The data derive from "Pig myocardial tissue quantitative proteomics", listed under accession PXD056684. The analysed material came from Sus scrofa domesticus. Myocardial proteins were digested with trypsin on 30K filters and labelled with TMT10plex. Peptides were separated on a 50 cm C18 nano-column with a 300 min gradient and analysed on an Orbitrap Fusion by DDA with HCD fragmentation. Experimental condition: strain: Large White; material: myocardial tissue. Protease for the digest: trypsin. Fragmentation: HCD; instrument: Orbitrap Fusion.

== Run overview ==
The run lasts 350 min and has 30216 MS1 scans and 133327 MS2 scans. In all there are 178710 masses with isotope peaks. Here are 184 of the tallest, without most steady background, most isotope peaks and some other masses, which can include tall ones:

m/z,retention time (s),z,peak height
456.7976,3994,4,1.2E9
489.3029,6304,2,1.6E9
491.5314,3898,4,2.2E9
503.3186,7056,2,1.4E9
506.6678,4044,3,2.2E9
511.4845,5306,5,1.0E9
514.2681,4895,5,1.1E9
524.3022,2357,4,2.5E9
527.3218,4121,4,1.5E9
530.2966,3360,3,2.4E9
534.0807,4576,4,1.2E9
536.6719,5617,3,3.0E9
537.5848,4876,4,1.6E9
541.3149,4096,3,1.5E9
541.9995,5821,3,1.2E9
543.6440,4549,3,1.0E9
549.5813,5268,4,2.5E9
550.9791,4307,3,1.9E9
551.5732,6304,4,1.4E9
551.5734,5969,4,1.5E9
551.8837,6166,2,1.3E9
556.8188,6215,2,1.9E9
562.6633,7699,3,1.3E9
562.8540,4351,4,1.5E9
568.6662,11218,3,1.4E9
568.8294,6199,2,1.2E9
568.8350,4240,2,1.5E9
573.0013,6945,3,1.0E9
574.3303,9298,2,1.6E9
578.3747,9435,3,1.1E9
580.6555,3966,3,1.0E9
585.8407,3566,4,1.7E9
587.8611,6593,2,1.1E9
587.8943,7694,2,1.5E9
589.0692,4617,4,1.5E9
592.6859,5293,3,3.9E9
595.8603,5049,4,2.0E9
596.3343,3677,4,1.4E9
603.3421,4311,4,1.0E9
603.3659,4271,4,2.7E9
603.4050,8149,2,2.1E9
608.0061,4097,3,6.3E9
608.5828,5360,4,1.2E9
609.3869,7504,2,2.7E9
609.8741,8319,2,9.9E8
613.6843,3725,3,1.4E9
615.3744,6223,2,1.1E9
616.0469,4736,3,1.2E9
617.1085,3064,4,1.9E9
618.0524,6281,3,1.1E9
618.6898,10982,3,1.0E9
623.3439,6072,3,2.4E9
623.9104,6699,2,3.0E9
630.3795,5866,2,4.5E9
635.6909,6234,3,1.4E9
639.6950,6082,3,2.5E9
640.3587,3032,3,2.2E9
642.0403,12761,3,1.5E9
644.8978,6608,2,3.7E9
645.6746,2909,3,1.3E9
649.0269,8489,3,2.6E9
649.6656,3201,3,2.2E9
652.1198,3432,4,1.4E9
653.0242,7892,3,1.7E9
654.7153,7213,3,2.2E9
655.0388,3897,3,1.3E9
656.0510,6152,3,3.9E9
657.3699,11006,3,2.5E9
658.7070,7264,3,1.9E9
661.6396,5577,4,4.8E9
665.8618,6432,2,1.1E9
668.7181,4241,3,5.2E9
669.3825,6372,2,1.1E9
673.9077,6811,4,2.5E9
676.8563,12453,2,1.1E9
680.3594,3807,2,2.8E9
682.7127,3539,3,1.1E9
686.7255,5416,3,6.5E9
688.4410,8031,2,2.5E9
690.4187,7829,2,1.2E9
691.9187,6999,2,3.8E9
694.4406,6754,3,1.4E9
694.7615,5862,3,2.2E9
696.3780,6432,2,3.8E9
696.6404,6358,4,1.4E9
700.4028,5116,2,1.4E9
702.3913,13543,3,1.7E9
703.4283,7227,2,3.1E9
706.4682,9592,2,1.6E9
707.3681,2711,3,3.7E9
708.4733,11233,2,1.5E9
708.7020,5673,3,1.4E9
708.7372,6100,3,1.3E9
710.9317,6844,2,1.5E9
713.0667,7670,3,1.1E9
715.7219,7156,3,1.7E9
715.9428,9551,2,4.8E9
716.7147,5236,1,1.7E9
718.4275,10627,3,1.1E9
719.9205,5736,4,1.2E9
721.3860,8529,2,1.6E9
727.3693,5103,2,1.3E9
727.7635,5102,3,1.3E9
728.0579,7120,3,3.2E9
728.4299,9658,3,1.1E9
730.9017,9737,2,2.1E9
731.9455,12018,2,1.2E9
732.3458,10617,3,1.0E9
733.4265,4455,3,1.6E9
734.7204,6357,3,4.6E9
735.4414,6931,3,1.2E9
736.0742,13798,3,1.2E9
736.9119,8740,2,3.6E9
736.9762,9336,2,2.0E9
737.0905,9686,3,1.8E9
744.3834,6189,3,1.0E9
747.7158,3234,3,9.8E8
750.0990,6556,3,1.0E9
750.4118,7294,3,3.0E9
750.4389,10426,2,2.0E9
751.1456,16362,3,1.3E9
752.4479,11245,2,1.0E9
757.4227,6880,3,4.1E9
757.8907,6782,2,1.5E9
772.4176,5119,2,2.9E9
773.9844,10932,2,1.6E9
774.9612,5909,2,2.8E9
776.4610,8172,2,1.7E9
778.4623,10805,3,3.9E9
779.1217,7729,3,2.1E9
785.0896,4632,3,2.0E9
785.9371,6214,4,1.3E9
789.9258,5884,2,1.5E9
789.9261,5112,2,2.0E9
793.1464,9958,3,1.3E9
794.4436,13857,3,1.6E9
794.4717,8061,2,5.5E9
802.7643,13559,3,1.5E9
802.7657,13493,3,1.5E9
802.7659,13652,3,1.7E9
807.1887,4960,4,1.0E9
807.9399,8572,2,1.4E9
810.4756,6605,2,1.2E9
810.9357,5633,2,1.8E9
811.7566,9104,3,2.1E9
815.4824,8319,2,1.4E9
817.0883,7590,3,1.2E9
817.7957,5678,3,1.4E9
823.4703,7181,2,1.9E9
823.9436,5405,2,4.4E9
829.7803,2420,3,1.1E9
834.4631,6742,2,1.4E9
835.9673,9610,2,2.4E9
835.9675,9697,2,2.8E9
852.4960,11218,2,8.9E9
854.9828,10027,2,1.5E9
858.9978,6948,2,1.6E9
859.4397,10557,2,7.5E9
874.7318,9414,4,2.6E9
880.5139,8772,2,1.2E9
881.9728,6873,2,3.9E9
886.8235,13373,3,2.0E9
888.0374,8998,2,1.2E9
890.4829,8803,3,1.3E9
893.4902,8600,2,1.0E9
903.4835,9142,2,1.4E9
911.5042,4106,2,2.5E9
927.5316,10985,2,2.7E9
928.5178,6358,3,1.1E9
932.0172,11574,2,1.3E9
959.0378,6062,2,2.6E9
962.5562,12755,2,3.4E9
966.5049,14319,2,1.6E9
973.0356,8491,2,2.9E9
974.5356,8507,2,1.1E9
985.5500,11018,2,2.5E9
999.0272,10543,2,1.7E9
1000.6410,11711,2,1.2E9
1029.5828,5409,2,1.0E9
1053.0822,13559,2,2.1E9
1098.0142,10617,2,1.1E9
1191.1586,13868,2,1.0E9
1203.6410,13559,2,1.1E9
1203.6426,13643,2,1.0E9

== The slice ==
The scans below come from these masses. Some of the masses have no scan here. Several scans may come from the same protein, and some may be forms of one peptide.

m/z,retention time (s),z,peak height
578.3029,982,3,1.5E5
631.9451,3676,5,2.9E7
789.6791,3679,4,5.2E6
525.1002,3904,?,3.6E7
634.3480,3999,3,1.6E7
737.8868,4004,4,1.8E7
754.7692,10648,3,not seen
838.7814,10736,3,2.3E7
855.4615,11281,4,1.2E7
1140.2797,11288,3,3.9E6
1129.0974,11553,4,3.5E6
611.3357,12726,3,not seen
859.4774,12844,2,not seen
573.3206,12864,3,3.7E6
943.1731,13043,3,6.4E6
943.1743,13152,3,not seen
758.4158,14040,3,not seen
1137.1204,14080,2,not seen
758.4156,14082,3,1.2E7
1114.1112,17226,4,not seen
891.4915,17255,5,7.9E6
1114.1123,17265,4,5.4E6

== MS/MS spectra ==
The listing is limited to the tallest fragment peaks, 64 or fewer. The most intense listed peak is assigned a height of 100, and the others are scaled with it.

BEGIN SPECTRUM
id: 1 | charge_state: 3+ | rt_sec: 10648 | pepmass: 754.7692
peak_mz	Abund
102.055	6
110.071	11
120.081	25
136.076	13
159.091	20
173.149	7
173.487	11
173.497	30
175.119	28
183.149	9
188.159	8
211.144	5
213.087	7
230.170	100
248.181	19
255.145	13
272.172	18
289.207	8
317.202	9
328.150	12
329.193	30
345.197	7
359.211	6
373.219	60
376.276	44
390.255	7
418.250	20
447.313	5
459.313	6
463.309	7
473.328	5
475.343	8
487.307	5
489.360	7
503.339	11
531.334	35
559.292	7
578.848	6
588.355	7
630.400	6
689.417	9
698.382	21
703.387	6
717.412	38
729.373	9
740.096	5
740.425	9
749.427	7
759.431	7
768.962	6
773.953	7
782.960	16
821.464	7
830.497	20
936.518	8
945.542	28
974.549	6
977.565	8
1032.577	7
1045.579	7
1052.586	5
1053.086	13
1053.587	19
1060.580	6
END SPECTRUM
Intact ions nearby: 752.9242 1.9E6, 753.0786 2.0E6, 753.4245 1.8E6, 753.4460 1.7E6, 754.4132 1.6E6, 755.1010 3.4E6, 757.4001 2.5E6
Interpretation: (+229.16)-STLWLFETK(+229.16)PLDTPR
Confidence: firm
Peak annotations:
- 102.055: immonium E
- 120.081: immonium F
- 159.091: immonium W
- 175.119: y1
- 183.149: PL-CO internal
- 211.144: PL internal
- 230.170: cleaved tag
- 255.145: y2-NH3
- 272.172: y2
- 289.207: a1
- 317.202: b1
- 373.219: y3
- 390.255: a2
- 418.250: b2
- 459.313: TK(+229.16) internal
- 503.339: a3
- 531.334: b3
- 578.848: y8++
- 588.355: ETK(+229.16) internal
- 689.417: a4
- 698.382: y6
- 717.412: b4
- 773.953: b9-H2O++
- 782.960: b9++
- 830.497: b5
- 945.542: b12++
- 977.565: b6

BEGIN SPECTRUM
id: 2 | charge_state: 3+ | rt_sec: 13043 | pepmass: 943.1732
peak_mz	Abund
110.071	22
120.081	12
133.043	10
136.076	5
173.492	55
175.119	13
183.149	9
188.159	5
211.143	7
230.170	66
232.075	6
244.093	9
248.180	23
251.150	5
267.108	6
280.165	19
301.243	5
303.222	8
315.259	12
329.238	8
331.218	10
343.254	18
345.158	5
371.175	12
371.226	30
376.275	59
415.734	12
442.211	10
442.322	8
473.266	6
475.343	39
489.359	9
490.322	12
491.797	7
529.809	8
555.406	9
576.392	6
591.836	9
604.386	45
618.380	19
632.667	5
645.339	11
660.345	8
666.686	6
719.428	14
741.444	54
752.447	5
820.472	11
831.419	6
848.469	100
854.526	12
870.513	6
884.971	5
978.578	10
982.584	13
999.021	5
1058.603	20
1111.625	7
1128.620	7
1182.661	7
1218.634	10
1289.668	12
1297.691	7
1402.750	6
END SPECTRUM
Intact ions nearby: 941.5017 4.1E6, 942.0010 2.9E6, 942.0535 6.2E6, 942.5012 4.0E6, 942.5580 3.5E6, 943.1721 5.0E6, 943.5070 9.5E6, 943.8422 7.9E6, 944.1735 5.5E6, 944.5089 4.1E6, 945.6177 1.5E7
Interpretation: (+229.16)-LFQTEPLC(+57.02)AIQDAEGAIHEVK(+229.16)
Confidence: firm
Peak annotations:
- 110.071: immonium H
- 120.081: immonium F
- 133.043: immonium C(cam)
- 183.149: PL-CO internal
- 211.143: PL internal
- 230.170: cleaved tag
- 232.075: C(+57.02)A internal
- 244.093: QD internal
- 251.150: IH internal
- 267.108: HE internal
- 315.259: a1
- 343.254: b1
- 345.158: LC(+57.02)A internal
- 371.175: PLC(+57.02) internal
- 371.226: y4++
- 376.275: y1
- 442.211: PLC(+57.02)A internal
- 475.343: y2
- 490.322: b2
- 491.797: y7++
- 591.836: y9++
- 604.386: y3
- 618.380: b3
- 719.428: b4
- 741.444: y4
- 820.472: a5
- 848.469: b5
- 854.526: y5
- 982.584: y7
- 1058.603: b7
- 1111.625: y8
- 1182.661: y9
- 1218.634: b8
- 1289.668: b9
- 1297.691: y10
- 1402.750: b10

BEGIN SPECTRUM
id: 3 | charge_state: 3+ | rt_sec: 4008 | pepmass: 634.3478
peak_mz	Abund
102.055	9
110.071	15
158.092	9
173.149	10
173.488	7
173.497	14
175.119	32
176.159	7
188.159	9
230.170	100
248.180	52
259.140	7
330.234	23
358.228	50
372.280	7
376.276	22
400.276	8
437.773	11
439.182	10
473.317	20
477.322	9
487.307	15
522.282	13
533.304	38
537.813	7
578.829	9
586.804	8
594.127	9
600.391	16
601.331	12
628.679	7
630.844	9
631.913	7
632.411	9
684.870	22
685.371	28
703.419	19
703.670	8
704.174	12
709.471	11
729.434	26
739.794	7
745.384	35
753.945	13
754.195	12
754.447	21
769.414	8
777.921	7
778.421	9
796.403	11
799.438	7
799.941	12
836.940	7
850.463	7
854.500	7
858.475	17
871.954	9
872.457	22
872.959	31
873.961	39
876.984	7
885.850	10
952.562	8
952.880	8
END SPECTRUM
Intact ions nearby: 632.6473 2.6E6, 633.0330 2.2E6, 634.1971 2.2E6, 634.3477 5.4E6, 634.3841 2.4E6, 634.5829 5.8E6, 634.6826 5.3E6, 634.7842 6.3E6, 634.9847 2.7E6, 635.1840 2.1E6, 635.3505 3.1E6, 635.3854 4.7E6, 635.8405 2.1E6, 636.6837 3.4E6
Interpretation: (+229.16)-GISLEEAARPDVSATR
Confidence: firm
Peak annotations:
- 102.055: immonium E
- 158.092: y1-NH3
- 175.119: y1
- 230.170: cleaved tag
- 259.140: y2-NH3
- 372.280: a2
- 400.276: b2
- 487.307: b3
- 522.282: y10++
- 533.304: y5
- 578.829: b9++
- 586.804: y11++
- 600.391: b4
- 684.870: b11++
- 685.371: b11++ isotope
- 729.434: b5
- 745.384: y7
- 777.921: b13++
- 778.421: b13++ isotope
- 858.475: b6

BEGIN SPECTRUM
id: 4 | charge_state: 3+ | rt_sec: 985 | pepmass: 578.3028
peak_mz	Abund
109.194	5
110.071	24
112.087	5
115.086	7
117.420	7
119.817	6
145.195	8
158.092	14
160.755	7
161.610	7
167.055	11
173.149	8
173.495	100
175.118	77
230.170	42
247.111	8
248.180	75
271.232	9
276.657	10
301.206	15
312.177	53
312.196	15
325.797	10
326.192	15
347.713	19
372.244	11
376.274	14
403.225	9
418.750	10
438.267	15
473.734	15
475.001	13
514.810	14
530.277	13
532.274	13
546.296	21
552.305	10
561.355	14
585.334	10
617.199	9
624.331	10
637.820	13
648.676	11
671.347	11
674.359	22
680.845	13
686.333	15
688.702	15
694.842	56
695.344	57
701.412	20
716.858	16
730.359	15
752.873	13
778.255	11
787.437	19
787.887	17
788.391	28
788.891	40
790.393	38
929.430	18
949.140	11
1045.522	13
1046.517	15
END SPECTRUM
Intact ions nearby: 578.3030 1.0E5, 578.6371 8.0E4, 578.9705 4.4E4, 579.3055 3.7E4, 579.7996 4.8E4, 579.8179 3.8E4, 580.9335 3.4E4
Interpretation: (+229.16)-AAC(+57.02)REEIQSNAVR
Confidence: firm
Peak annotations:
- 112.087: immonium R-NH3
- 158.092: y1-NH3
- 175.118: y1
- 230.170: cleaved tag
- 301.206: b1
- 372.244: b2
- 473.734: b6++
- 530.277: b7++
- 532.274: b3
- 546.296: y5
- 637.820: b9++
- 671.347: b4-NH3
- 674.359: y6
- 686.333: b10-NH3++
- 694.842: b10++
- 695.344: b10++ isotope
- 716.858: y12++
- 730.359: b11++
- 787.437: y7
- 929.430: b6-NH3
- 1045.522: y9
- 1046.517: y9 isotope

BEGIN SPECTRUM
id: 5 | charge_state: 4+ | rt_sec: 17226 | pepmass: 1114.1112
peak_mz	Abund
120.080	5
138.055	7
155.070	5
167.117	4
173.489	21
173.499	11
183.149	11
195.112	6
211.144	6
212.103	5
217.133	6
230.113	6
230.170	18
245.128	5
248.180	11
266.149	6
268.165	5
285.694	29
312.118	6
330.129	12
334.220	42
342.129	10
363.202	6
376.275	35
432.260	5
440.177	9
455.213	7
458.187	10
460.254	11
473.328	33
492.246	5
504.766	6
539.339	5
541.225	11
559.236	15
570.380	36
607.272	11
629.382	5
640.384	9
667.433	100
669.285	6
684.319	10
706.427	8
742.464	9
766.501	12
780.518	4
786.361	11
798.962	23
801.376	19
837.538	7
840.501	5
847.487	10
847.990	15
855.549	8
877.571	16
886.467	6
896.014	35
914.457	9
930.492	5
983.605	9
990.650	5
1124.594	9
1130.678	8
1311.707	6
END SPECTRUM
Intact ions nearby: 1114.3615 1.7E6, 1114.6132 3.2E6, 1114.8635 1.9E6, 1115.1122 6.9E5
Interpretation: (+42.01)-ADTQTQVAPK(+229.16)PTIPVATAEDLPFPPPPAPEDLPLPPPK(+229.16)
Confidence: good
Peak annotations:
- 120.080: immonium F
- 167.117: PP-CO internal
- 183.149: IP-CO internal
- 195.112: PP internal
- 211.144: IP internal
- 212.103: TQ-H2O internal
- 217.133: PF-CO internal
- 230.113: TQ internal
- 230.170: cleaved tag
- 245.128: PF internal
- 266.149: PPA internal
- 268.165: VAP internal
- 285.694: y3++
- 312.118: b3-H2O
- 330.129: b3
- 334.220: y4++
- 342.129: PED internal
- 363.202: PPPA internal
- 376.275: y1
- 440.177: b4-H2O
- 455.213: EDLP internal
- 458.187: b4
- 460.254: PPPPA internal
- 473.328: y2
- 492.246: PPAPE internal
- 541.225: b5-H2O
- 559.236: b5
- 570.380: y3
- 607.272: PPAPED internal
- 667.433: y4
- 669.285: b6-H2O
- 766.501: PK(+229.16)PTI internal
- 780.518: y5
- 786.361: b7
- 798.962: y13++
- 847.487: y14++
- 847.990: y14++ isotope
- 877.571: y6
- 896.014: y15++
- 990.650: y7
- 1311.707: b10

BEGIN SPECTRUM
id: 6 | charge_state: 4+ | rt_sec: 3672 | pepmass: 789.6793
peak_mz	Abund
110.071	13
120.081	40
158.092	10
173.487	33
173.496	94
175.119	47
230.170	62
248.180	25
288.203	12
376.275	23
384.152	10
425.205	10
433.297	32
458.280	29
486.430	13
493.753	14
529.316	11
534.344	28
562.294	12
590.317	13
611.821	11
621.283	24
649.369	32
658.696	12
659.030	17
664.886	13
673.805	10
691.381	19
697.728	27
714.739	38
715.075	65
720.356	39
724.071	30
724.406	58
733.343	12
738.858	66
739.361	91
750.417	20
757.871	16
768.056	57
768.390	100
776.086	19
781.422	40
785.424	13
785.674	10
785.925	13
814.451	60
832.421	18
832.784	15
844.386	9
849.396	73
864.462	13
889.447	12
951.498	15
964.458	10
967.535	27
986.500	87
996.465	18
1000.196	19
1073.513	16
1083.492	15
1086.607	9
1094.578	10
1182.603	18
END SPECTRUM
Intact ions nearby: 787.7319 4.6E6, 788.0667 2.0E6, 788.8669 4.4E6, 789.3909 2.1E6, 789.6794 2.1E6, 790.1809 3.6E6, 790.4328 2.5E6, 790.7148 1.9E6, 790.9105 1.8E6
Interpretation: (+229.16)-LDAIGDHDRPPAK(+229.16)EPVPGGNVQATSR
Confidence: good
Peak annotations:
- 110.071: immonium H
- 158.092: y1-NH3
- 175.119: y1
- 230.170: cleaved tag
- 458.280: b2
- 493.753: y10++
- 529.316: b3
- 562.294: y5
- 611.821: b9++
- 658.696: b14+++
- 659.030: b14+++ isotope
- 724.071: b16+++
- 724.406: b16+++ isotope
- 781.422: y20+++
- 785.424: precursor-NH3++++
- 785.674: precursor-NH3++++ isotope
- 785.925: precursor-NH3++++ 2nd isotope
- 814.451: b6
- 832.421: y8
- 889.447: y9
- 967.535: y17++
- 986.500: y10
- 1094.578: y19-NH3++
Looks chimeric with: (+229.16)-SC(+57.02)SGVEFSTSGSSNTDTGK(+229.16)/3 at m/z 789.38, with y1 376.275, y2 433.297, y3 534.344, b4 621.283, y4 649.369, b5 720.356, y5 750.417, b6 849.396, y6 864.462, y7 951.498, b7 996.465, b8 1083.492

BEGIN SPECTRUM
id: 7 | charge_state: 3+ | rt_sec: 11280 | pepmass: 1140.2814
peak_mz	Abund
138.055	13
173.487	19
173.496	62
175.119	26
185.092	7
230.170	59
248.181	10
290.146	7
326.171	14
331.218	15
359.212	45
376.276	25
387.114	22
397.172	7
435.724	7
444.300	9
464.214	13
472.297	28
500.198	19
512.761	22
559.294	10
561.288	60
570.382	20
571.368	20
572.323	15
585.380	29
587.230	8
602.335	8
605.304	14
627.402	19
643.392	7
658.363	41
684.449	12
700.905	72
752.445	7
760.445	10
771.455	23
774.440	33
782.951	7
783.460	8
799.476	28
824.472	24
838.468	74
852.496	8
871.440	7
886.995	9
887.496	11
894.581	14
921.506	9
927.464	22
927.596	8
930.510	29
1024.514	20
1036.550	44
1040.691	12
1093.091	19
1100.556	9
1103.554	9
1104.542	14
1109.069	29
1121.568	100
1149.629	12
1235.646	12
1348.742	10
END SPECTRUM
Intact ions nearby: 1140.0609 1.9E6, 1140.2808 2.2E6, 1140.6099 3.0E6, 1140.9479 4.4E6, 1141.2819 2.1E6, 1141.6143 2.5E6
Interpretation: (+229.16)-EILVDEK(+229.16)DFQPSPDLIPPGPDVQQQR
Confidence: firm
Peak annotations:
- 175.119: y1
- 185.092: PS internal
- 230.170: cleaved tag
- 326.171: PDL internal
- 331.218: a1
- 359.212: b1
- 397.172: PSPD internal
- 435.724: y7++
- 444.300: a2
- 464.214: PPGPD internal
- 472.297: b2
- 512.761: y9++
- 559.294: y4
- 561.288: y10++
- 585.380: b3
- 602.335: DEK(+229.16) internal
- 643.392: b7++
- 658.363: y5
- 684.449: b4
- 700.905: b8++
- 774.440: b9++
- 799.476: b5
- 838.468: b10++
- 886.995: b11++
- 887.496: b11++ isotope
- 921.506: b12-H2O++
- 927.464: y8
- 930.510: b12++
- 1024.514: y9
- 1036.550: b14++
- 1093.091: b15++
- 1103.554: y10-H2O
- 1104.542: y10-NH3
- 1121.568: y10
- 1149.629: b16++

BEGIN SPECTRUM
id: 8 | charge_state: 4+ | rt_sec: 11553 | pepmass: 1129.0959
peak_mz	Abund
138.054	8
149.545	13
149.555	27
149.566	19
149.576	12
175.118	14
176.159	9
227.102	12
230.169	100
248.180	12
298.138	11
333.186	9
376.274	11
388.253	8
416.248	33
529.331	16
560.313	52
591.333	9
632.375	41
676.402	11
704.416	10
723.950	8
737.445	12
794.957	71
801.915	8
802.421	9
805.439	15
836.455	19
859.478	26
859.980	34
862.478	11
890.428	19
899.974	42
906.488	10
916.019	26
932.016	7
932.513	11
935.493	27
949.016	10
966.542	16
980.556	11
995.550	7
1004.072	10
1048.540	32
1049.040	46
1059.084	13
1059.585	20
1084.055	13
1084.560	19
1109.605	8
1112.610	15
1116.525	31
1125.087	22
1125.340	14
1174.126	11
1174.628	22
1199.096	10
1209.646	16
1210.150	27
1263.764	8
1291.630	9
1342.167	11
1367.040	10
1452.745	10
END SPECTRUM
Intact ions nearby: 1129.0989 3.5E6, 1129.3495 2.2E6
Interpretation: (+229.16)-WLFETK(+229.16)PLDELTGQTEAPEAPVK(+229.16)EPEASGDVQGTR
Confidence: firm
Peak annotations:
- 175.118: y1
- 227.102: PE internal
- 230.169: cleaved tag
- 298.138: EAP internal
- 333.186: y3
- 388.253: a1
- 416.248: b1
- 529.331: b2
- 560.313: y5
- 632.375: b6++
- 676.402: b3
- 737.445: b8++
- 794.957: b9++
- 801.915: y13++
- 802.421: y13++ isotope
- 805.439: b4
- 859.478: b10++
- 859.980: b10++ isotope
- 890.428: y9
- 899.974: y15++
- 906.488: b5
- 916.019: b11++
- 935.493: y16++
- 966.542: b12++
- 1048.540: y18++
- 1049.040: y18++ isotope
- 1059.084: b14++
- 1059.585: b14++ isotope
- 1084.055: y19++
- 1084.560: y19++ isotope
- 1109.605: b15++
- 1116.525: y11
- 1174.126: b16++
- 1174.628: b16++ isotope
- 1199.096: y21++
- 1209.646: b17++
- 1210.150: b17++ isotope
- 1342.167: y24++

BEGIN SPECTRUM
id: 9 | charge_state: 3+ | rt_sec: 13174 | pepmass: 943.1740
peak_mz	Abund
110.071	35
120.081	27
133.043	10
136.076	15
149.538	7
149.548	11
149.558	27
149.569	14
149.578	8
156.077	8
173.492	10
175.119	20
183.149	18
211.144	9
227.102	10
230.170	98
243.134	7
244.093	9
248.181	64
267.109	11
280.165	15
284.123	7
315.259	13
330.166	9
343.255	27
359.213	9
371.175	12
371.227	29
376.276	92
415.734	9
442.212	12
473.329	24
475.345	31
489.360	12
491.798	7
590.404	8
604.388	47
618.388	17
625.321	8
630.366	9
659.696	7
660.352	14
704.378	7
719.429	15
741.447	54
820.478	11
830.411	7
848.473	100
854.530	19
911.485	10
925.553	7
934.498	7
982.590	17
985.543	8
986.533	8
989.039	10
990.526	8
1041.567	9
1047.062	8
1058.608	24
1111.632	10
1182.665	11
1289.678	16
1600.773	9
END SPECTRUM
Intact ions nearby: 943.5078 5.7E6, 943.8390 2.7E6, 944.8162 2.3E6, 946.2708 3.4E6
The same precursor as scan 2, but 2 min later. The peaks in common include that scan's y3, y4, y4++, y5, y7, y7++, y8 and y9.
Interpretation: (+229.16)-LFQTEPLC(+57.02)AIQDAEGAIHEVK(+229.16)
Confidence: firm
Peak annotations:
- 110.071: immonium H
- 120.081: immonium F
- 133.043: immonium C(cam)
- 183.149: PL-CO internal
- 211.144: PL internal
- 227.102: EP internal
- 230.170: cleaved tag
- 244.093: QD internal
- 267.109: HE internal
- 315.259: a1
- 343.255: b1
- 371.175: PLC(+57.02) internal
- 371.227: y4++
- 376.276: y1
- 442.212: PLC(+57.02)A internal
- 475.345: y2
- 491.798: y7++
- 604.388: y3
- 618.388: b3
- 704.378: y11-H2O++
- 719.429: b4
- 741.447: y4
- 820.478: a5
- 848.473: b5
- 854.530: y5
- 982.590: y7
- 990.526: y16++
- 1058.608: b7
- 1111.632: y8
- 1182.665: y9
- 1289.678: b9

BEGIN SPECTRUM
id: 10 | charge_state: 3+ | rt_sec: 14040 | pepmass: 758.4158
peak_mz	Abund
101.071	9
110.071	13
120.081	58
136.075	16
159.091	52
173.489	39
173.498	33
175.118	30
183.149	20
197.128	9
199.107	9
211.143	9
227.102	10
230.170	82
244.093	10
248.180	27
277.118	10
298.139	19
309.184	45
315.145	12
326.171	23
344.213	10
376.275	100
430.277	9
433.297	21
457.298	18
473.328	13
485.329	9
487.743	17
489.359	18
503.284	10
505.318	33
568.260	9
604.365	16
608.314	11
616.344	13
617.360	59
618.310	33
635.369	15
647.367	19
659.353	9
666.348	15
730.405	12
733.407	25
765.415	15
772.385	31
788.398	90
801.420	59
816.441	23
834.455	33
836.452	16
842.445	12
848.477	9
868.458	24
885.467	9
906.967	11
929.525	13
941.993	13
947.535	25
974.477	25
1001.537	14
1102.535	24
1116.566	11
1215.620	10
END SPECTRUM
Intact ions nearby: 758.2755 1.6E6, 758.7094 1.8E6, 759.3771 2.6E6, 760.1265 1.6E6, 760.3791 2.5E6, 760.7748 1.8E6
Interpretation: (+229.16)-NLFETLPLDSIGQGEALAR
Confidence: firm
Peak annotations:
- 101.071: immonium Q
- 120.081: immonium F
- 175.118: y1
- 230.170: cleaved tag
- 326.171: PLD internal
- 344.213: b1
- 430.277: y4
- 457.298: b2
- 604.365: b3
- 616.344: y6
- 733.407: b4
- 801.420: y8
- 816.441: b5-H2O
- 834.455: b5
- 929.525: b6-H2O
- 947.535: b6
- 1001.537: y10
- 1116.566: y11

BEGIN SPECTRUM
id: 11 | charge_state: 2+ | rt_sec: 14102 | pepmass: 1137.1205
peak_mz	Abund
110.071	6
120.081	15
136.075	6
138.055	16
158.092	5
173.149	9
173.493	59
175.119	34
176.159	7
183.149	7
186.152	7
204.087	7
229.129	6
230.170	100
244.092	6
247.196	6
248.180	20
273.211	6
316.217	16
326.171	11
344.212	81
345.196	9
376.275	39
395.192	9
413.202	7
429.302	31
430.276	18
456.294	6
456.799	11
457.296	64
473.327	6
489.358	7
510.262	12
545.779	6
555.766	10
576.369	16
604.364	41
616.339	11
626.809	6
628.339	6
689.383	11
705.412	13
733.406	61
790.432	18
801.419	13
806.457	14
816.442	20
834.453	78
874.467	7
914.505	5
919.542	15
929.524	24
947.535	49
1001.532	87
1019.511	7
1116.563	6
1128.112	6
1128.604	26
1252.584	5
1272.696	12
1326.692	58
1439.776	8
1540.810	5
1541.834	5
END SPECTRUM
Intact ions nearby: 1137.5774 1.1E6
Same neutral mass as scan 10, in a different charge state. The peaks in common include that scan's b5, b6, y1, y4, y6, y8, y10 and y11.
Interpretation: (+229.16)-NLFETLPLDSIGQGEALAR
Confidence: firm
Peak annotations:
- 120.081: immonium F
- 158.092: y1-NH3
- 175.119: y1
- 229.129: y2-NH3
- 230.170: cleaved tag
- 316.217: a1
- 326.171: PLD internal
- 344.212: b1
- 413.202: PLDS internal
- 429.302: a2
- 430.276: y4
- 457.296: b2
- 576.369: a3
- 604.364: b3
- 616.339: y6
- 705.412: a4
- 733.406: b4
- 801.419: y8
- 806.457: a5
- 816.442: b5-H2O
- 834.453: b5
- 914.505: y9
- 919.542: a6
- 929.524: b6-H2O
- 947.535: b6
- 1001.532: y10
- 1116.563: y11
- 1128.112: precursor-H2O++
- 1128.604: precursor-NH3++
- 1272.696: b9
- 1326.692: y13
- 1439.776: y14

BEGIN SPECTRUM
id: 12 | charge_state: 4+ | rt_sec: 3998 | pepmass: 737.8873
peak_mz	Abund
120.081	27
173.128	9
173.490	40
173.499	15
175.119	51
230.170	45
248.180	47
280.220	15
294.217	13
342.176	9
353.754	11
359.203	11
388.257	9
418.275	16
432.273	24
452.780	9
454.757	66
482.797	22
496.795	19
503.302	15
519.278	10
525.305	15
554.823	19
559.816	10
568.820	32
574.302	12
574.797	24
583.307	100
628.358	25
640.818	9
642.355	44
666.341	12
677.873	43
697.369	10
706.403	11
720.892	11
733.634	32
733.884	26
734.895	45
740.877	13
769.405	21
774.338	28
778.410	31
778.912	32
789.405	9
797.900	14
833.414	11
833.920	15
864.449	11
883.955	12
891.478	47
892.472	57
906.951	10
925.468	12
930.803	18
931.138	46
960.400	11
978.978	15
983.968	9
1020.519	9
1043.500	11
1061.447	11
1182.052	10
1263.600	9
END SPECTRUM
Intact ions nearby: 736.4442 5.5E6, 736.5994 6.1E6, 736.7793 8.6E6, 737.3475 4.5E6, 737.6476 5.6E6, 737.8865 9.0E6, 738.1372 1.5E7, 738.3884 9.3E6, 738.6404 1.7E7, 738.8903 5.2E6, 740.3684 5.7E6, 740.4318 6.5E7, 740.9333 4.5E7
Interpretation: (+229.16)-K(+229.16)FEEGSFANSIDQEPARPQPSR
Confidence: firm
Peak annotations:
- 120.081: immonium F
- 175.119: y1
- 230.170: cleaved tag
- 294.217: b1++
- 342.176: y3-NH3
- 359.203: y3
- 432.273: b3++
- 454.757: y8++
- 496.795: b4++
- 519.278: y9++
- 525.305: b5++
- 559.816: b6-H2O++
- 568.820: b6++
- 574.302: y10-H2O++
- 574.797: y10-NH3++
- 583.307: y10++
- 640.818: y11++
- 642.355: b7++
- 677.873: b8++
- 697.369: y12++
- 733.634: precursor-NH3++++
- 733.884: precursor-NH3++++ isotope
- 734.895: b9++
- 740.877: y13++
- 769.405: b10-H2O++
- 778.410: b10++
- 778.912: b10++ isotope
- 797.900: y14++
- 833.414: y15++
- 833.920: y15++ isotope
- 883.955: b12-NH3++
- 891.478: y8-NH3
- 892.472: b12++
- 906.951: y16++
- 925.468: b21+++
- 978.978: y18++
- 1020.519: y9-NH3
- 1043.500: y19++
- 1263.600: y11-NH3

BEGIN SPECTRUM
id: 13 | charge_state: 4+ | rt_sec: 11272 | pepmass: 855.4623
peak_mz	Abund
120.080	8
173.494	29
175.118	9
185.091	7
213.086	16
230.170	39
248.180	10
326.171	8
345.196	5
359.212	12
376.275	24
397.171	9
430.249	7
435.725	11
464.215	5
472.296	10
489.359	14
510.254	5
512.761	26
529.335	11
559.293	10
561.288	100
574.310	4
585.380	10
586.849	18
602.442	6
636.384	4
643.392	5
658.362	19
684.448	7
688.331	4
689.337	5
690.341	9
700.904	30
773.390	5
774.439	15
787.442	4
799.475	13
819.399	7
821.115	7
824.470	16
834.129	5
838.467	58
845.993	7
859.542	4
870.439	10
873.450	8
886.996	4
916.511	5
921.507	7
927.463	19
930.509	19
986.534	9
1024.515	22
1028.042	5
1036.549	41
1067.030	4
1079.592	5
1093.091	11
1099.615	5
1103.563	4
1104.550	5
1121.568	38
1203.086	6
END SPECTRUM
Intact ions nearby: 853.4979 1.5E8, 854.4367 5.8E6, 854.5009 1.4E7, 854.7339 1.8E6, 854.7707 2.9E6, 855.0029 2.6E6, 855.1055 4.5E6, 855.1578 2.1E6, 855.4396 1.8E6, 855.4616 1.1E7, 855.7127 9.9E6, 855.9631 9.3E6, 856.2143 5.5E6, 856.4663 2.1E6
The same neutral mass as scan 7, in a different charge state and at about the same time. The peaks in common include that scan's y4, y5, y7++, y8, y9, y9++, y10 and y10++.
Interpretation: (+229.16)-EILVDEK(+229.16)DFQPSPDLIPPGPDVQQQR
Confidence: firm
Peak annotations:
- 120.080: immonium F
- 175.118: y1
- 185.091: PS internal
- 213.086: PD internal
- 230.170: cleaved tag
- 326.171: PDL internal
- 359.212: b1
- 397.171: PSPD internal
- 435.725: y7++
- 464.215: PPGPD internal
- 472.296: b2
- 510.254: PSPDL internal
- 512.761: y9++
- 559.293: y4
- 561.288: y10++
- 585.380: b3
- 643.392: b7++
- 658.362: y5
- 684.448: b4
- 700.904: b8++
- 773.390: y6
- 774.439: b9++
- 799.475: b5
- 838.467: b10++
- 870.439: y7
- 886.996: b11++
- 921.507: b12-H2O++
- 927.463: y8
- 930.509: b12++
- 1024.515: y9
- 1028.042: b14-NH3++
- 1036.549: b14++
- 1093.091: b15++
- 1103.563: y10-H2O
- 1104.550: y10-NH3
- 1121.568: y10

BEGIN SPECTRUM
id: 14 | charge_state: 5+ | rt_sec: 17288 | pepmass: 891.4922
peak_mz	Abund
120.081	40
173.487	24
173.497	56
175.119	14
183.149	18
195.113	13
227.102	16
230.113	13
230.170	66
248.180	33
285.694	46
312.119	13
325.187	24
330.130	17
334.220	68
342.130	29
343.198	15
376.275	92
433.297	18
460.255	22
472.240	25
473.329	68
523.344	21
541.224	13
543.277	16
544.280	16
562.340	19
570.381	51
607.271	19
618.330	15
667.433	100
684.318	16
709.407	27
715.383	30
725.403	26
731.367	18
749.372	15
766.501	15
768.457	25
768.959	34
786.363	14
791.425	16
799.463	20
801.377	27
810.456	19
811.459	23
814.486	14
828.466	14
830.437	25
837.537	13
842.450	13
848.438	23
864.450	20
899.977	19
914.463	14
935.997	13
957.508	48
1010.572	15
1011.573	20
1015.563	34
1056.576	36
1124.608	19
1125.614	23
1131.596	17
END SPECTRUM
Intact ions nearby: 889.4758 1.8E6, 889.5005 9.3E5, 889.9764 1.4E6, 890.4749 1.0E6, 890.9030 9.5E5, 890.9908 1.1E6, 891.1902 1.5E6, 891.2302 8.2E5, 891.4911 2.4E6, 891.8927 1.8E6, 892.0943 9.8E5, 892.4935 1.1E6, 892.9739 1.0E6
Same neutral mass as scan 5, in a different charge state. Recurring here: that scan's b3, b7, y1, y2, y3, y3++, y4 and y4++.
Interpretation: (+42.01)-ADTQTQVAPK(+229.16)PTIPVATAEDLPFPPPPAPEDLPLPPPK(+229.16)
Confidence: tentative
Peak annotations:
- 120.081: immonium F
- 230.170: cleaved tag
- 285.694: y3++
- 312.119: b3-H2O
- 330.130: b3
- 334.220: y4++
- 342.130: PED internal
- 343.198: VATA internal
- 376.275: y1
- 460.255: PPPPA internal
- 473.329: y2
- 541.224: b5-H2O
- 570.381: y3
- 607.271: PPAPED internal
- 667.433: y4
- 766.501: PK(+229.16)PTI internal
- 786.363: b7

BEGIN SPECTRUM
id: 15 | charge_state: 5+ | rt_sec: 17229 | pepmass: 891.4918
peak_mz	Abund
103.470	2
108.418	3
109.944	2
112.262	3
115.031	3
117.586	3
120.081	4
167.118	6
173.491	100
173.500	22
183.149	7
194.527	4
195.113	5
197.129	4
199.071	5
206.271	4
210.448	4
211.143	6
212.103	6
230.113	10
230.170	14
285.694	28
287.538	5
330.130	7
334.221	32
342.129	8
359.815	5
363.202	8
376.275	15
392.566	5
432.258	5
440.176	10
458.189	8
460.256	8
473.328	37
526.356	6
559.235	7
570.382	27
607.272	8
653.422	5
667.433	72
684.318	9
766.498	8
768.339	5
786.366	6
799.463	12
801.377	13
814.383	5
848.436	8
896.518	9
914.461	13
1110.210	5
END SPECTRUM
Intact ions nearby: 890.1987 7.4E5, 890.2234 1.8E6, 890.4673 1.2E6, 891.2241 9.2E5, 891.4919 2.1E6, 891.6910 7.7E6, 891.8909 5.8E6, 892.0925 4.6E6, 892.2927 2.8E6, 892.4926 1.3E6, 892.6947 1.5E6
Same neutral mass as scan 5, in a different charge state and at about the same time. The peaks in common include that scan's b5, b7, y1, y2, y3, y3++, y4 and y4++.
Interpretation: (+42.01)-ADTQTQVAPK(+229.16)PTIPVATAEDLPFPPPPAPEDLPLPPPK(+229.16)
Confidence: tentative
Peak annotations:
- 120.081: immonium F
- 167.118: PP-CO internal
- 183.149: IP-CO internal
- 195.113: PP internal
- 197.129: PV internal
- 211.143: IP internal
- 212.103: TQ-H2O internal
- 230.113: TQ internal
- 230.170: cleaved tag
- 285.694: y3++
- 330.130: b3
- 334.221: y4++
- 342.129: PED internal
- 363.202: PPPA internal
- 376.275: y1
- 440.176: b4-H2O
- 458.189: b4
- 460.256: PPPPA internal
- 473.328: y2
- 526.356: APK(+229.16) internal
- 559.235: b5
- 570.382: y3
- 607.272: PPAPED internal
- 653.422: PK(+229.16)PT internal
- 667.433: y4
- 766.498: PK(+229.16)PTI internal
- 786.366: b7

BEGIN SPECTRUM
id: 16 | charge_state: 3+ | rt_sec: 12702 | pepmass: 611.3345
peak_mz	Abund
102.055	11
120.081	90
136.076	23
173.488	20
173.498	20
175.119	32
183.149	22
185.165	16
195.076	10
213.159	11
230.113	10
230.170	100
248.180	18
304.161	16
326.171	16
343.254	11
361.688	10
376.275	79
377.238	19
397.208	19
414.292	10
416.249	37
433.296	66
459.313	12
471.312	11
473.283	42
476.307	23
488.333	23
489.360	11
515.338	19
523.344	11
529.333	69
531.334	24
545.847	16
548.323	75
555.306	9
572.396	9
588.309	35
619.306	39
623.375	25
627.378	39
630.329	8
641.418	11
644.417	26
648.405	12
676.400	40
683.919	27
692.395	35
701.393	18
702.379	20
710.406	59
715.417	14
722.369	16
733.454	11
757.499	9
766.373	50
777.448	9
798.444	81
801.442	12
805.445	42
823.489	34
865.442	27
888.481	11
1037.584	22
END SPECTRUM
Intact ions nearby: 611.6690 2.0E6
Interpretation: (+229.16)-WLFETQPLDAINR
Confidence: firm
Peak annotations:
- 102.055: immonium E
- 120.081: immonium F
- 175.119: y1
- 230.170: cleaved tag
- 326.171: PLD internal
- 397.208: PLDA internal
- 416.249: b1
- 473.283: y4
- 529.333: b2
- 588.309: y5
- 648.405: a3
- 676.400: b3
- 701.393: y6
- 777.448: a4
- 798.444: y7
- 805.445: b4
- 888.481: b5-H2O

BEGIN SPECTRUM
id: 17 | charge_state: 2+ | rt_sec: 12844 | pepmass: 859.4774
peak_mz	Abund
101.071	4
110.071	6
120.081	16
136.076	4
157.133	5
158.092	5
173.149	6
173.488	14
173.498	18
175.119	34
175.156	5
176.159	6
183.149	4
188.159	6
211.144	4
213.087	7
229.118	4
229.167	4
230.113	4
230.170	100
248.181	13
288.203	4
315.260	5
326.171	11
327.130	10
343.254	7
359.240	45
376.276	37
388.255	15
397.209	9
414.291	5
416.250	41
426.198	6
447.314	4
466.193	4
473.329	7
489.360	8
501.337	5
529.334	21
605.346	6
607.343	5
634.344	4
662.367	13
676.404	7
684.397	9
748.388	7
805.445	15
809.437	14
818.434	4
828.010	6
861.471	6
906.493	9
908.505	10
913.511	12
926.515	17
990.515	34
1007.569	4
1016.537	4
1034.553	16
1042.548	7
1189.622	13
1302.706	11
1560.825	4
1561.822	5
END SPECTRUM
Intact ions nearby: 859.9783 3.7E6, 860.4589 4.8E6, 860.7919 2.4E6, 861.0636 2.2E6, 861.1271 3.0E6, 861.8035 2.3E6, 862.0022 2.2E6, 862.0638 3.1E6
Interpretation: (+229.16)-WIFETQPLDAIR
Confidence: firm
Peak annotations:
- 101.071: immonium Q
- 120.081: immonium F
- 158.092: y1-NH3
- 175.119: y1
- 230.170: cleaved tag
- 288.203: y2
- 326.171: PLD internal
- 359.240: y3
- 388.255: a1
- 397.209: PLDA internal
- 416.250: b1
- 501.337: a2
- 529.334: b2
- 676.404: b3
- 805.445: b4
- 906.493: b5
- 913.511: y8
- 1016.537: b6-H2O
- 1034.553: b6
- 1042.548: y9
- 1189.622: y10
- 1302.706: y11
Looks chimeric with: (+229.16)-GM(+15.99)SLNLEPDNVGVVVFGNDK(+229.16)/3 at m/z 860.12, with y1 376.276, y3 605.346, b4 634.344, y4 662.367, b5 748.388, y5 809.437, b6 861.471, y6 908.505, b7 990.515, y7 1007.569

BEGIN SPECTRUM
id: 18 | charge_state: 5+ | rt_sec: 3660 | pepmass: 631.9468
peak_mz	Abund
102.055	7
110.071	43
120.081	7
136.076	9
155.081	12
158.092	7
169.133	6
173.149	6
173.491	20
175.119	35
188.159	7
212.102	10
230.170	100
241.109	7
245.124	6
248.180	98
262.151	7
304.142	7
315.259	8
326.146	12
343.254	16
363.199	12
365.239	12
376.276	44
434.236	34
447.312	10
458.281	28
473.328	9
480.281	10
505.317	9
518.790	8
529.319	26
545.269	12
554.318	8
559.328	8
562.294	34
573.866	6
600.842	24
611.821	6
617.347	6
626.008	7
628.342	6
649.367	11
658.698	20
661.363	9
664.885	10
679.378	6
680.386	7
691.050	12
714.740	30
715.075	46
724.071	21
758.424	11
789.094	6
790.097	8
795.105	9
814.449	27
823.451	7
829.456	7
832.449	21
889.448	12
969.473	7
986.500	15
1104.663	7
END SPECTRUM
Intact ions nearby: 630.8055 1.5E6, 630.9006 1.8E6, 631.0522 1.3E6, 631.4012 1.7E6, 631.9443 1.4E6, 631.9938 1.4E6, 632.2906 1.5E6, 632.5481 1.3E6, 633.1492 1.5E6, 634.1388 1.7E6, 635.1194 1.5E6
Same neutral mass as scan 6, at another charge and at about the same time. Recurring here: scan 6's b6, b9++, b14+++, b16+++, y1, y5, y9 and y10.
Interpretation: (+229.16)-LDAIGDHDRPPAK(+229.16)EPVPGGNVQATSR
Confidence: firm
Peak annotations:
- 102.055: immonium E
- 110.071: immonium H
- 155.081: PG internal
- 158.092: y1-NH3
- 175.119: y1
- 212.102: PGG internal
- 230.170: cleaved tag
- 245.124: y2-NH3
- 262.151: y2
- 315.259: a1
- 326.146: PGGN internal
- 343.254: b1
- 363.199: y3
- 434.236: y4
- 458.281: b2
- 529.319: b3
- 545.269: y5-NH3
- 562.294: y5
- 611.821: b9++
- 628.342: precursor-H2O^5
- 658.698: b14+++
- 661.363: y6
- 691.050: b15+++
- 724.071: b16+++
- 814.449: b6
- 832.449: b20+++
- 889.448: y9
- 969.473: y10-NH3
- 986.500: y10

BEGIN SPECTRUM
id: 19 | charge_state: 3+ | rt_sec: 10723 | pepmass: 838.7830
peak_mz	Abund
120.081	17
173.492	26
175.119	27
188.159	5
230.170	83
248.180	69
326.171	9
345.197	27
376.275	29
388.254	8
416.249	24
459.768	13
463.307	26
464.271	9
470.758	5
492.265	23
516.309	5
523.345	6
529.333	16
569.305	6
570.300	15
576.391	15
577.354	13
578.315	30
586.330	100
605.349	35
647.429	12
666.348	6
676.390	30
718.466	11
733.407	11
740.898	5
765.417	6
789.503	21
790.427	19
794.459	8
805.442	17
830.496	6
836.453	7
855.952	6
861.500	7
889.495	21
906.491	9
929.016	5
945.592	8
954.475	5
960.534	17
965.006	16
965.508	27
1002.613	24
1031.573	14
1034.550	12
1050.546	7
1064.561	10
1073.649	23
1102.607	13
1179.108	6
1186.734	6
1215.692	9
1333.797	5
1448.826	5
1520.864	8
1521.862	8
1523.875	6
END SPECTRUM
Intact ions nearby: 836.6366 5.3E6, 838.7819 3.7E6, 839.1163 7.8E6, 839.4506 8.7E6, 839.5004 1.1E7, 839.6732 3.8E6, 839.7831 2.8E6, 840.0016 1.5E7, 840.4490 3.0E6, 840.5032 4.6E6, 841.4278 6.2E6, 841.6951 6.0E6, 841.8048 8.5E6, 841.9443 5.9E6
Compared with scan 16, this peptide measures about 682.35 Da heavier. Shared peaks include scan 16's b1, b2, b4 and y1.
Interpretation: (+229.16)-WLFETQPLDAINRDPSQVR
Confidence: firm
Peak annotations:
- 120.081: immonium F
- 175.119: y1
- 230.170: cleaved tag
- 326.171: PLD internal
- 388.254: a1
- 416.249: b1
- 529.333: b2
- 569.305: y5-NH3
- 578.315: y10++
- 586.330: y5
- 740.898: y13++
- 805.442: b4
- 906.491: b5
- 954.475: y8-NH3
- 965.006: b14++
- 965.508: b14++ isotope
- 1034.550: b6

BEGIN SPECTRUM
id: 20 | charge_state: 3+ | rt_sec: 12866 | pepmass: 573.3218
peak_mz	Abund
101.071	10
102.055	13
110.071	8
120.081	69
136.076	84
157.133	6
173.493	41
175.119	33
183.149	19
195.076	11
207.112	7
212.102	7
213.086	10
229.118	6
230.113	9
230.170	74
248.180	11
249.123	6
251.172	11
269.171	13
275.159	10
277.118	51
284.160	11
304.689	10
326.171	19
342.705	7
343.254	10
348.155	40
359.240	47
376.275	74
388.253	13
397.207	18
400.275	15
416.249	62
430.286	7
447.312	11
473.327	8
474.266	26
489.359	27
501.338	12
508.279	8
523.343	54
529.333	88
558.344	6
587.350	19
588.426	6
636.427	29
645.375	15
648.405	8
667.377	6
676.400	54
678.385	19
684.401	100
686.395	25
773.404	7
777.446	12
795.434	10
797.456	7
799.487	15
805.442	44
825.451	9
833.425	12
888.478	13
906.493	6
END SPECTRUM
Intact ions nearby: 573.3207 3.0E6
The same neutral mass as scan 17, at another charge and at about the same time. Recurring here: that scan's b1, b2, b3, b4, b5, y1 and y3.
Interpretation: (+229.16)-WIFETQPLDAIR
Confidence: firm
Peak annotations:
- 101.071: immonium Q
- 102.055: immonium E
- 120.081: immonium F
- 175.119: y1
- 212.102: TQ-H2O internal
- 229.118: LD internal
- 230.113: TQ internal
- 230.170: cleaved tag
- 249.123: FE-CO internal
- 277.118: FE internal
- 326.171: PLD internal
- 342.705: y6++
- 359.240: y3
- 388.253: a1
- 397.207: PLDA internal
- 416.249: b1
- 474.266: y4
- 501.338: a2
- 529.333: b2
- 587.350: y5
- 648.405: a3
- 667.377: y6-NH3
- 676.400: b3
- 684.401: y6
- 777.446: a4
- 795.434: y7-NH3
- 805.442: b4
- 888.478: b5-H2O
- 906.493: b5

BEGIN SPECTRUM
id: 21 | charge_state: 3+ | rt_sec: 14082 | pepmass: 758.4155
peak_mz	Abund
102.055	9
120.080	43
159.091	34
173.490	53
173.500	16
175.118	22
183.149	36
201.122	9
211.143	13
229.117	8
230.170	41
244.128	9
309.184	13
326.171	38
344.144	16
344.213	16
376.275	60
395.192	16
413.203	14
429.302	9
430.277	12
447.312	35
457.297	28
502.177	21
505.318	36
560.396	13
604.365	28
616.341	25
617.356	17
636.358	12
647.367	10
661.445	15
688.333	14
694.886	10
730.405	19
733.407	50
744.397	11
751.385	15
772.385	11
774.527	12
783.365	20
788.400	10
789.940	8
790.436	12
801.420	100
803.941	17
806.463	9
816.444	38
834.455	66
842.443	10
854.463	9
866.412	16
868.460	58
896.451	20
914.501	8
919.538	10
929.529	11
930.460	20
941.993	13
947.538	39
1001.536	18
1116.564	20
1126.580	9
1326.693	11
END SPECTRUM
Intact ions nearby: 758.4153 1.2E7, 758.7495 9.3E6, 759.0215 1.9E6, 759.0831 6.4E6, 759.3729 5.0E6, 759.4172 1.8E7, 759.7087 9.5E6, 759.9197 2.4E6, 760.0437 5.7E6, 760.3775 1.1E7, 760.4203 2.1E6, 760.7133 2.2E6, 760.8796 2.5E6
Same precursor as scan 10. Shared peaks include scan 10's b5, b6, y1, y4, y6, y8, y10 and y11.
Interpretation: (+229.16)-NLFETLPLDSIGQGEALAR
Confidence: firm
Peak annotations:
- 102.055: immonium E
- 120.080: immonium F
- 175.118: y1
- 230.170: cleaved tag
- 326.171: PLD internal
- 344.213: b1
- 413.203: PLDS internal
- 429.302: a2
- 430.277: y4
- 457.297: b2
- 604.365: b3
- 616.341: y6
- 733.407: b4
- 744.397: y7
- 801.420: y8
- 806.463: a5
- 816.444: b5-H2O
- 834.455: b5
- 914.501: y9
- 919.538: a6
- 929.529: b6-H2O
- 947.538: b6
- 1001.536: y10
- 1116.564: y11
- 1326.693: y13

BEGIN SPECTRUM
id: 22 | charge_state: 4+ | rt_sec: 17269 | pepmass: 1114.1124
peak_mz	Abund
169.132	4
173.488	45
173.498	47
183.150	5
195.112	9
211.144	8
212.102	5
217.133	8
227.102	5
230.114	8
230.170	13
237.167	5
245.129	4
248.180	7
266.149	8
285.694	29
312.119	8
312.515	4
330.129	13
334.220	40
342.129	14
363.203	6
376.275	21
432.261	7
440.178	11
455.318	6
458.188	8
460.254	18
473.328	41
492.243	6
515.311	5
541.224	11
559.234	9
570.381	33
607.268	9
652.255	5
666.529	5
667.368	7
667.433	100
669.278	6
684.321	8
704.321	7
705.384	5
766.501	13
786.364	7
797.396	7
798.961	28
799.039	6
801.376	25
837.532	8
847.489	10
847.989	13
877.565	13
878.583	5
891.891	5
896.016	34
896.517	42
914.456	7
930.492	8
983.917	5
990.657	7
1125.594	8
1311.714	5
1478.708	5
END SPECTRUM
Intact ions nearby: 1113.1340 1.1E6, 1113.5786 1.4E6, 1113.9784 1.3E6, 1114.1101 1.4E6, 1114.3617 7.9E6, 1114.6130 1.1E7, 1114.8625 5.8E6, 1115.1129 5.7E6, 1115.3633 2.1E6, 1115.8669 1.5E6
Same precursor as scan 5. The peaks in common include that scan's y3++, y4, y4++, y6, y7, y13++, y14++ and y15++.
Interpretation: (+42.01)-ADTQTQVAPK(+229.16)PTIPVATAEDLPFPPPPAPEDLPLPPPK(+229.16)
Confidence: good
Peak annotations:
- 183.150: IP-CO internal
- 195.112: PP internal
- 211.144: IP internal
- 212.102: TQ-H2O internal
- 217.133: PF-CO internal
- 227.102: PE internal
- 230.114: TQ internal
- 230.170: cleaved tag
- 237.167: y2++
- 245.129: PF internal
- 266.149: PPA internal
- 285.694: y3++
- 312.119: b3-H2O
- 330.129: b3
- 334.220: y4++
- 342.129: PED internal
- 363.203: PPPA internal
- 376.275: y1
- 440.178: b4-H2O
- 455.318: y2-H2O
- 458.188: b4
- 460.254: PPPPA internal
- 473.328: y2
- 492.243: PPAPE internal
- 541.224: b5-H2O
- 559.234: b5
- 570.381: y3
- 607.268: PPAPED internal
- 667.433: y4
- 669.278: b6-H2O
- 766.501: PK(+229.16)PTI internal
- 786.364: b7
- 798.961: y13++
- 847.489: y14++
- 847.989: y14++ isotope
- 877.565: y6
- 896.016: y15++
- 896.517: y15++ isotope
- 990.657: y7
- 1311.714: b10

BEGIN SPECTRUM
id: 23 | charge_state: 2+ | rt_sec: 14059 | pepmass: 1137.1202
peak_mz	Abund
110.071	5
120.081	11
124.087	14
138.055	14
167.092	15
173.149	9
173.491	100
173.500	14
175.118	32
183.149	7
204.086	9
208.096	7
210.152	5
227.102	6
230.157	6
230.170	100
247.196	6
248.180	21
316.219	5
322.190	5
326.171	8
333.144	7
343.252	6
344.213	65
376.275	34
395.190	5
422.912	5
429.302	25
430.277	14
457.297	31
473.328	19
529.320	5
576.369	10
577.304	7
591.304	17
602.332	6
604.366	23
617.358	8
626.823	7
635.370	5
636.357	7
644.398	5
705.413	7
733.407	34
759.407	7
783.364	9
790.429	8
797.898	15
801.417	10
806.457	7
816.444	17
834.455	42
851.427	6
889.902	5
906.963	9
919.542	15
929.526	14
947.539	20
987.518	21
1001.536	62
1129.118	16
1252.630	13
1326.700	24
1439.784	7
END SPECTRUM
Same neutral mass as scan 10, in a different charge state and at about the same time. Shared peaks include scan 10's b3, b4, b5, b6, y1, y4, y8 and y10.
Interpretation: (+229.16)-NLFETLPLDSIGQGEALAR
Confidence: firm
Peak annotations:
- 120.081: immonium F
- 175.118: y1
- 230.170: cleaved tag
- 316.219: a1
- 326.171: PLD internal
- 344.213: b1
- 429.302: a2
- 430.277: y4
- 457.297: b2
- 576.369: a3
- 604.366: b3
- 705.413: a4
- 733.407: b4
- 801.417: y8
- 806.457: a5
- 816.444: b5-H2O
- 834.455: b5
- 919.542: a6
- 929.526: b6-H2O
- 947.539: b6
- 1001.536: y10
- 1326.700: y13
- 1439.784: y14

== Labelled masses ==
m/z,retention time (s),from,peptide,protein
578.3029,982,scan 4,(+229.16)-AAC(+57.02)REEIQSNAVR,XIRP1
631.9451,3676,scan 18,(+229.16)-LDAIGDHDRPPAK(+229.16)EPVPGGNVQATSR,XIRP1
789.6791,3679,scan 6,(+229.16)-LDAIGDHDRPPAK(+229.16)EPVPGGNVQATSR,XIRP1
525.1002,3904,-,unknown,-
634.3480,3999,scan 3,(+229.16)-GISLEEAARPDVSATR,XIRP1
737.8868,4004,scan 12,(+229.16)-K(+229.16)FEEGSFANSIDQEPARPQPSR,XIRP1
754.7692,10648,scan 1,(+229.16)-STLWLFETK(+229.16)PLDTPR,XIRP1
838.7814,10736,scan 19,(+229.16)-WLFETQPLDAINRDPSQVR,XIRP1
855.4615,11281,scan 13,(+229.16)-EILVDEK(+229.16)DFQPSPDLIPPGPDVQQQR,XIRP1
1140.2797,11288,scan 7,(+229.16)-EILVDEK(+229.16)DFQPSPDLIPPGPDVQQQR,XIRP1
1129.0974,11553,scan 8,(+229.16)-WLFETK(+229.16)PLDELTGQTEAPEAPVK(+229.16)EPEASGDVQGTR,XIRP1
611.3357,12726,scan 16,(+229.16)-WLFETQPLDAINR,XIRP1
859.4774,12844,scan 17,(+229.16)-WIFETQPLDAIR,XIRP1
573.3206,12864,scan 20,(+229.16)-WIFETQPLDAIR,XIRP1
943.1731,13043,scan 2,(+229.16)-LFQTEPLC(+57.02)AIQDAEGAIHEVK(+229.16),XIRP1
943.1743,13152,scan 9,(+229.16)-LFQTEPLC(+57.02)AIQDAEGAIHEVK(+229.16),XIRP1
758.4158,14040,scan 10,(+229.16)-NLFETLPLDSIGQGEALAR,XIRP1
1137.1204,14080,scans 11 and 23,(+229.16)-NLFETLPLDSIGQGEALAR,XIRP1
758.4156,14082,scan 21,(+229.16)-NLFETLPLDSIGQGEALAR,XIRP1
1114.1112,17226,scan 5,(+42.01)-ADTQTQVAPK(+229.16)PTIPVATAEDLPFPPPPAPEDLPLPPPK(+229.16),XIRP1
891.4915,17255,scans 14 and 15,(+42.01)-ADTQTQVAPK(+229.16)PTIPVATAEDLPFPPPPAPEDLPLPPPK(+229.16) (uncertain),"XIRP1, if the peptide is right"
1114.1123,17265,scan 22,(+42.01)-ADTQTQVAPK(+229.16)PTIPVATAEDLPFPPPPAPEDLPLPPPK(+229.16),XIRP1

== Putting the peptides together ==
- Scans 1, 2, 3, 4, 5, 6, 7, 8, 9, 10, 11, 12, 13, 16, 17, 18, 19, 20, 21, 22 and 23: 13 peptides of Xin actin binding repeat containing 1 (XIRP1, A0A8D0VTN9). These scans cover residues 24-61, 125-172, 180-214, 256-289, 293-311, 315-368, 402-416 and 469-487 of its 1861 residues. Scans 14 and 15 may belong here too.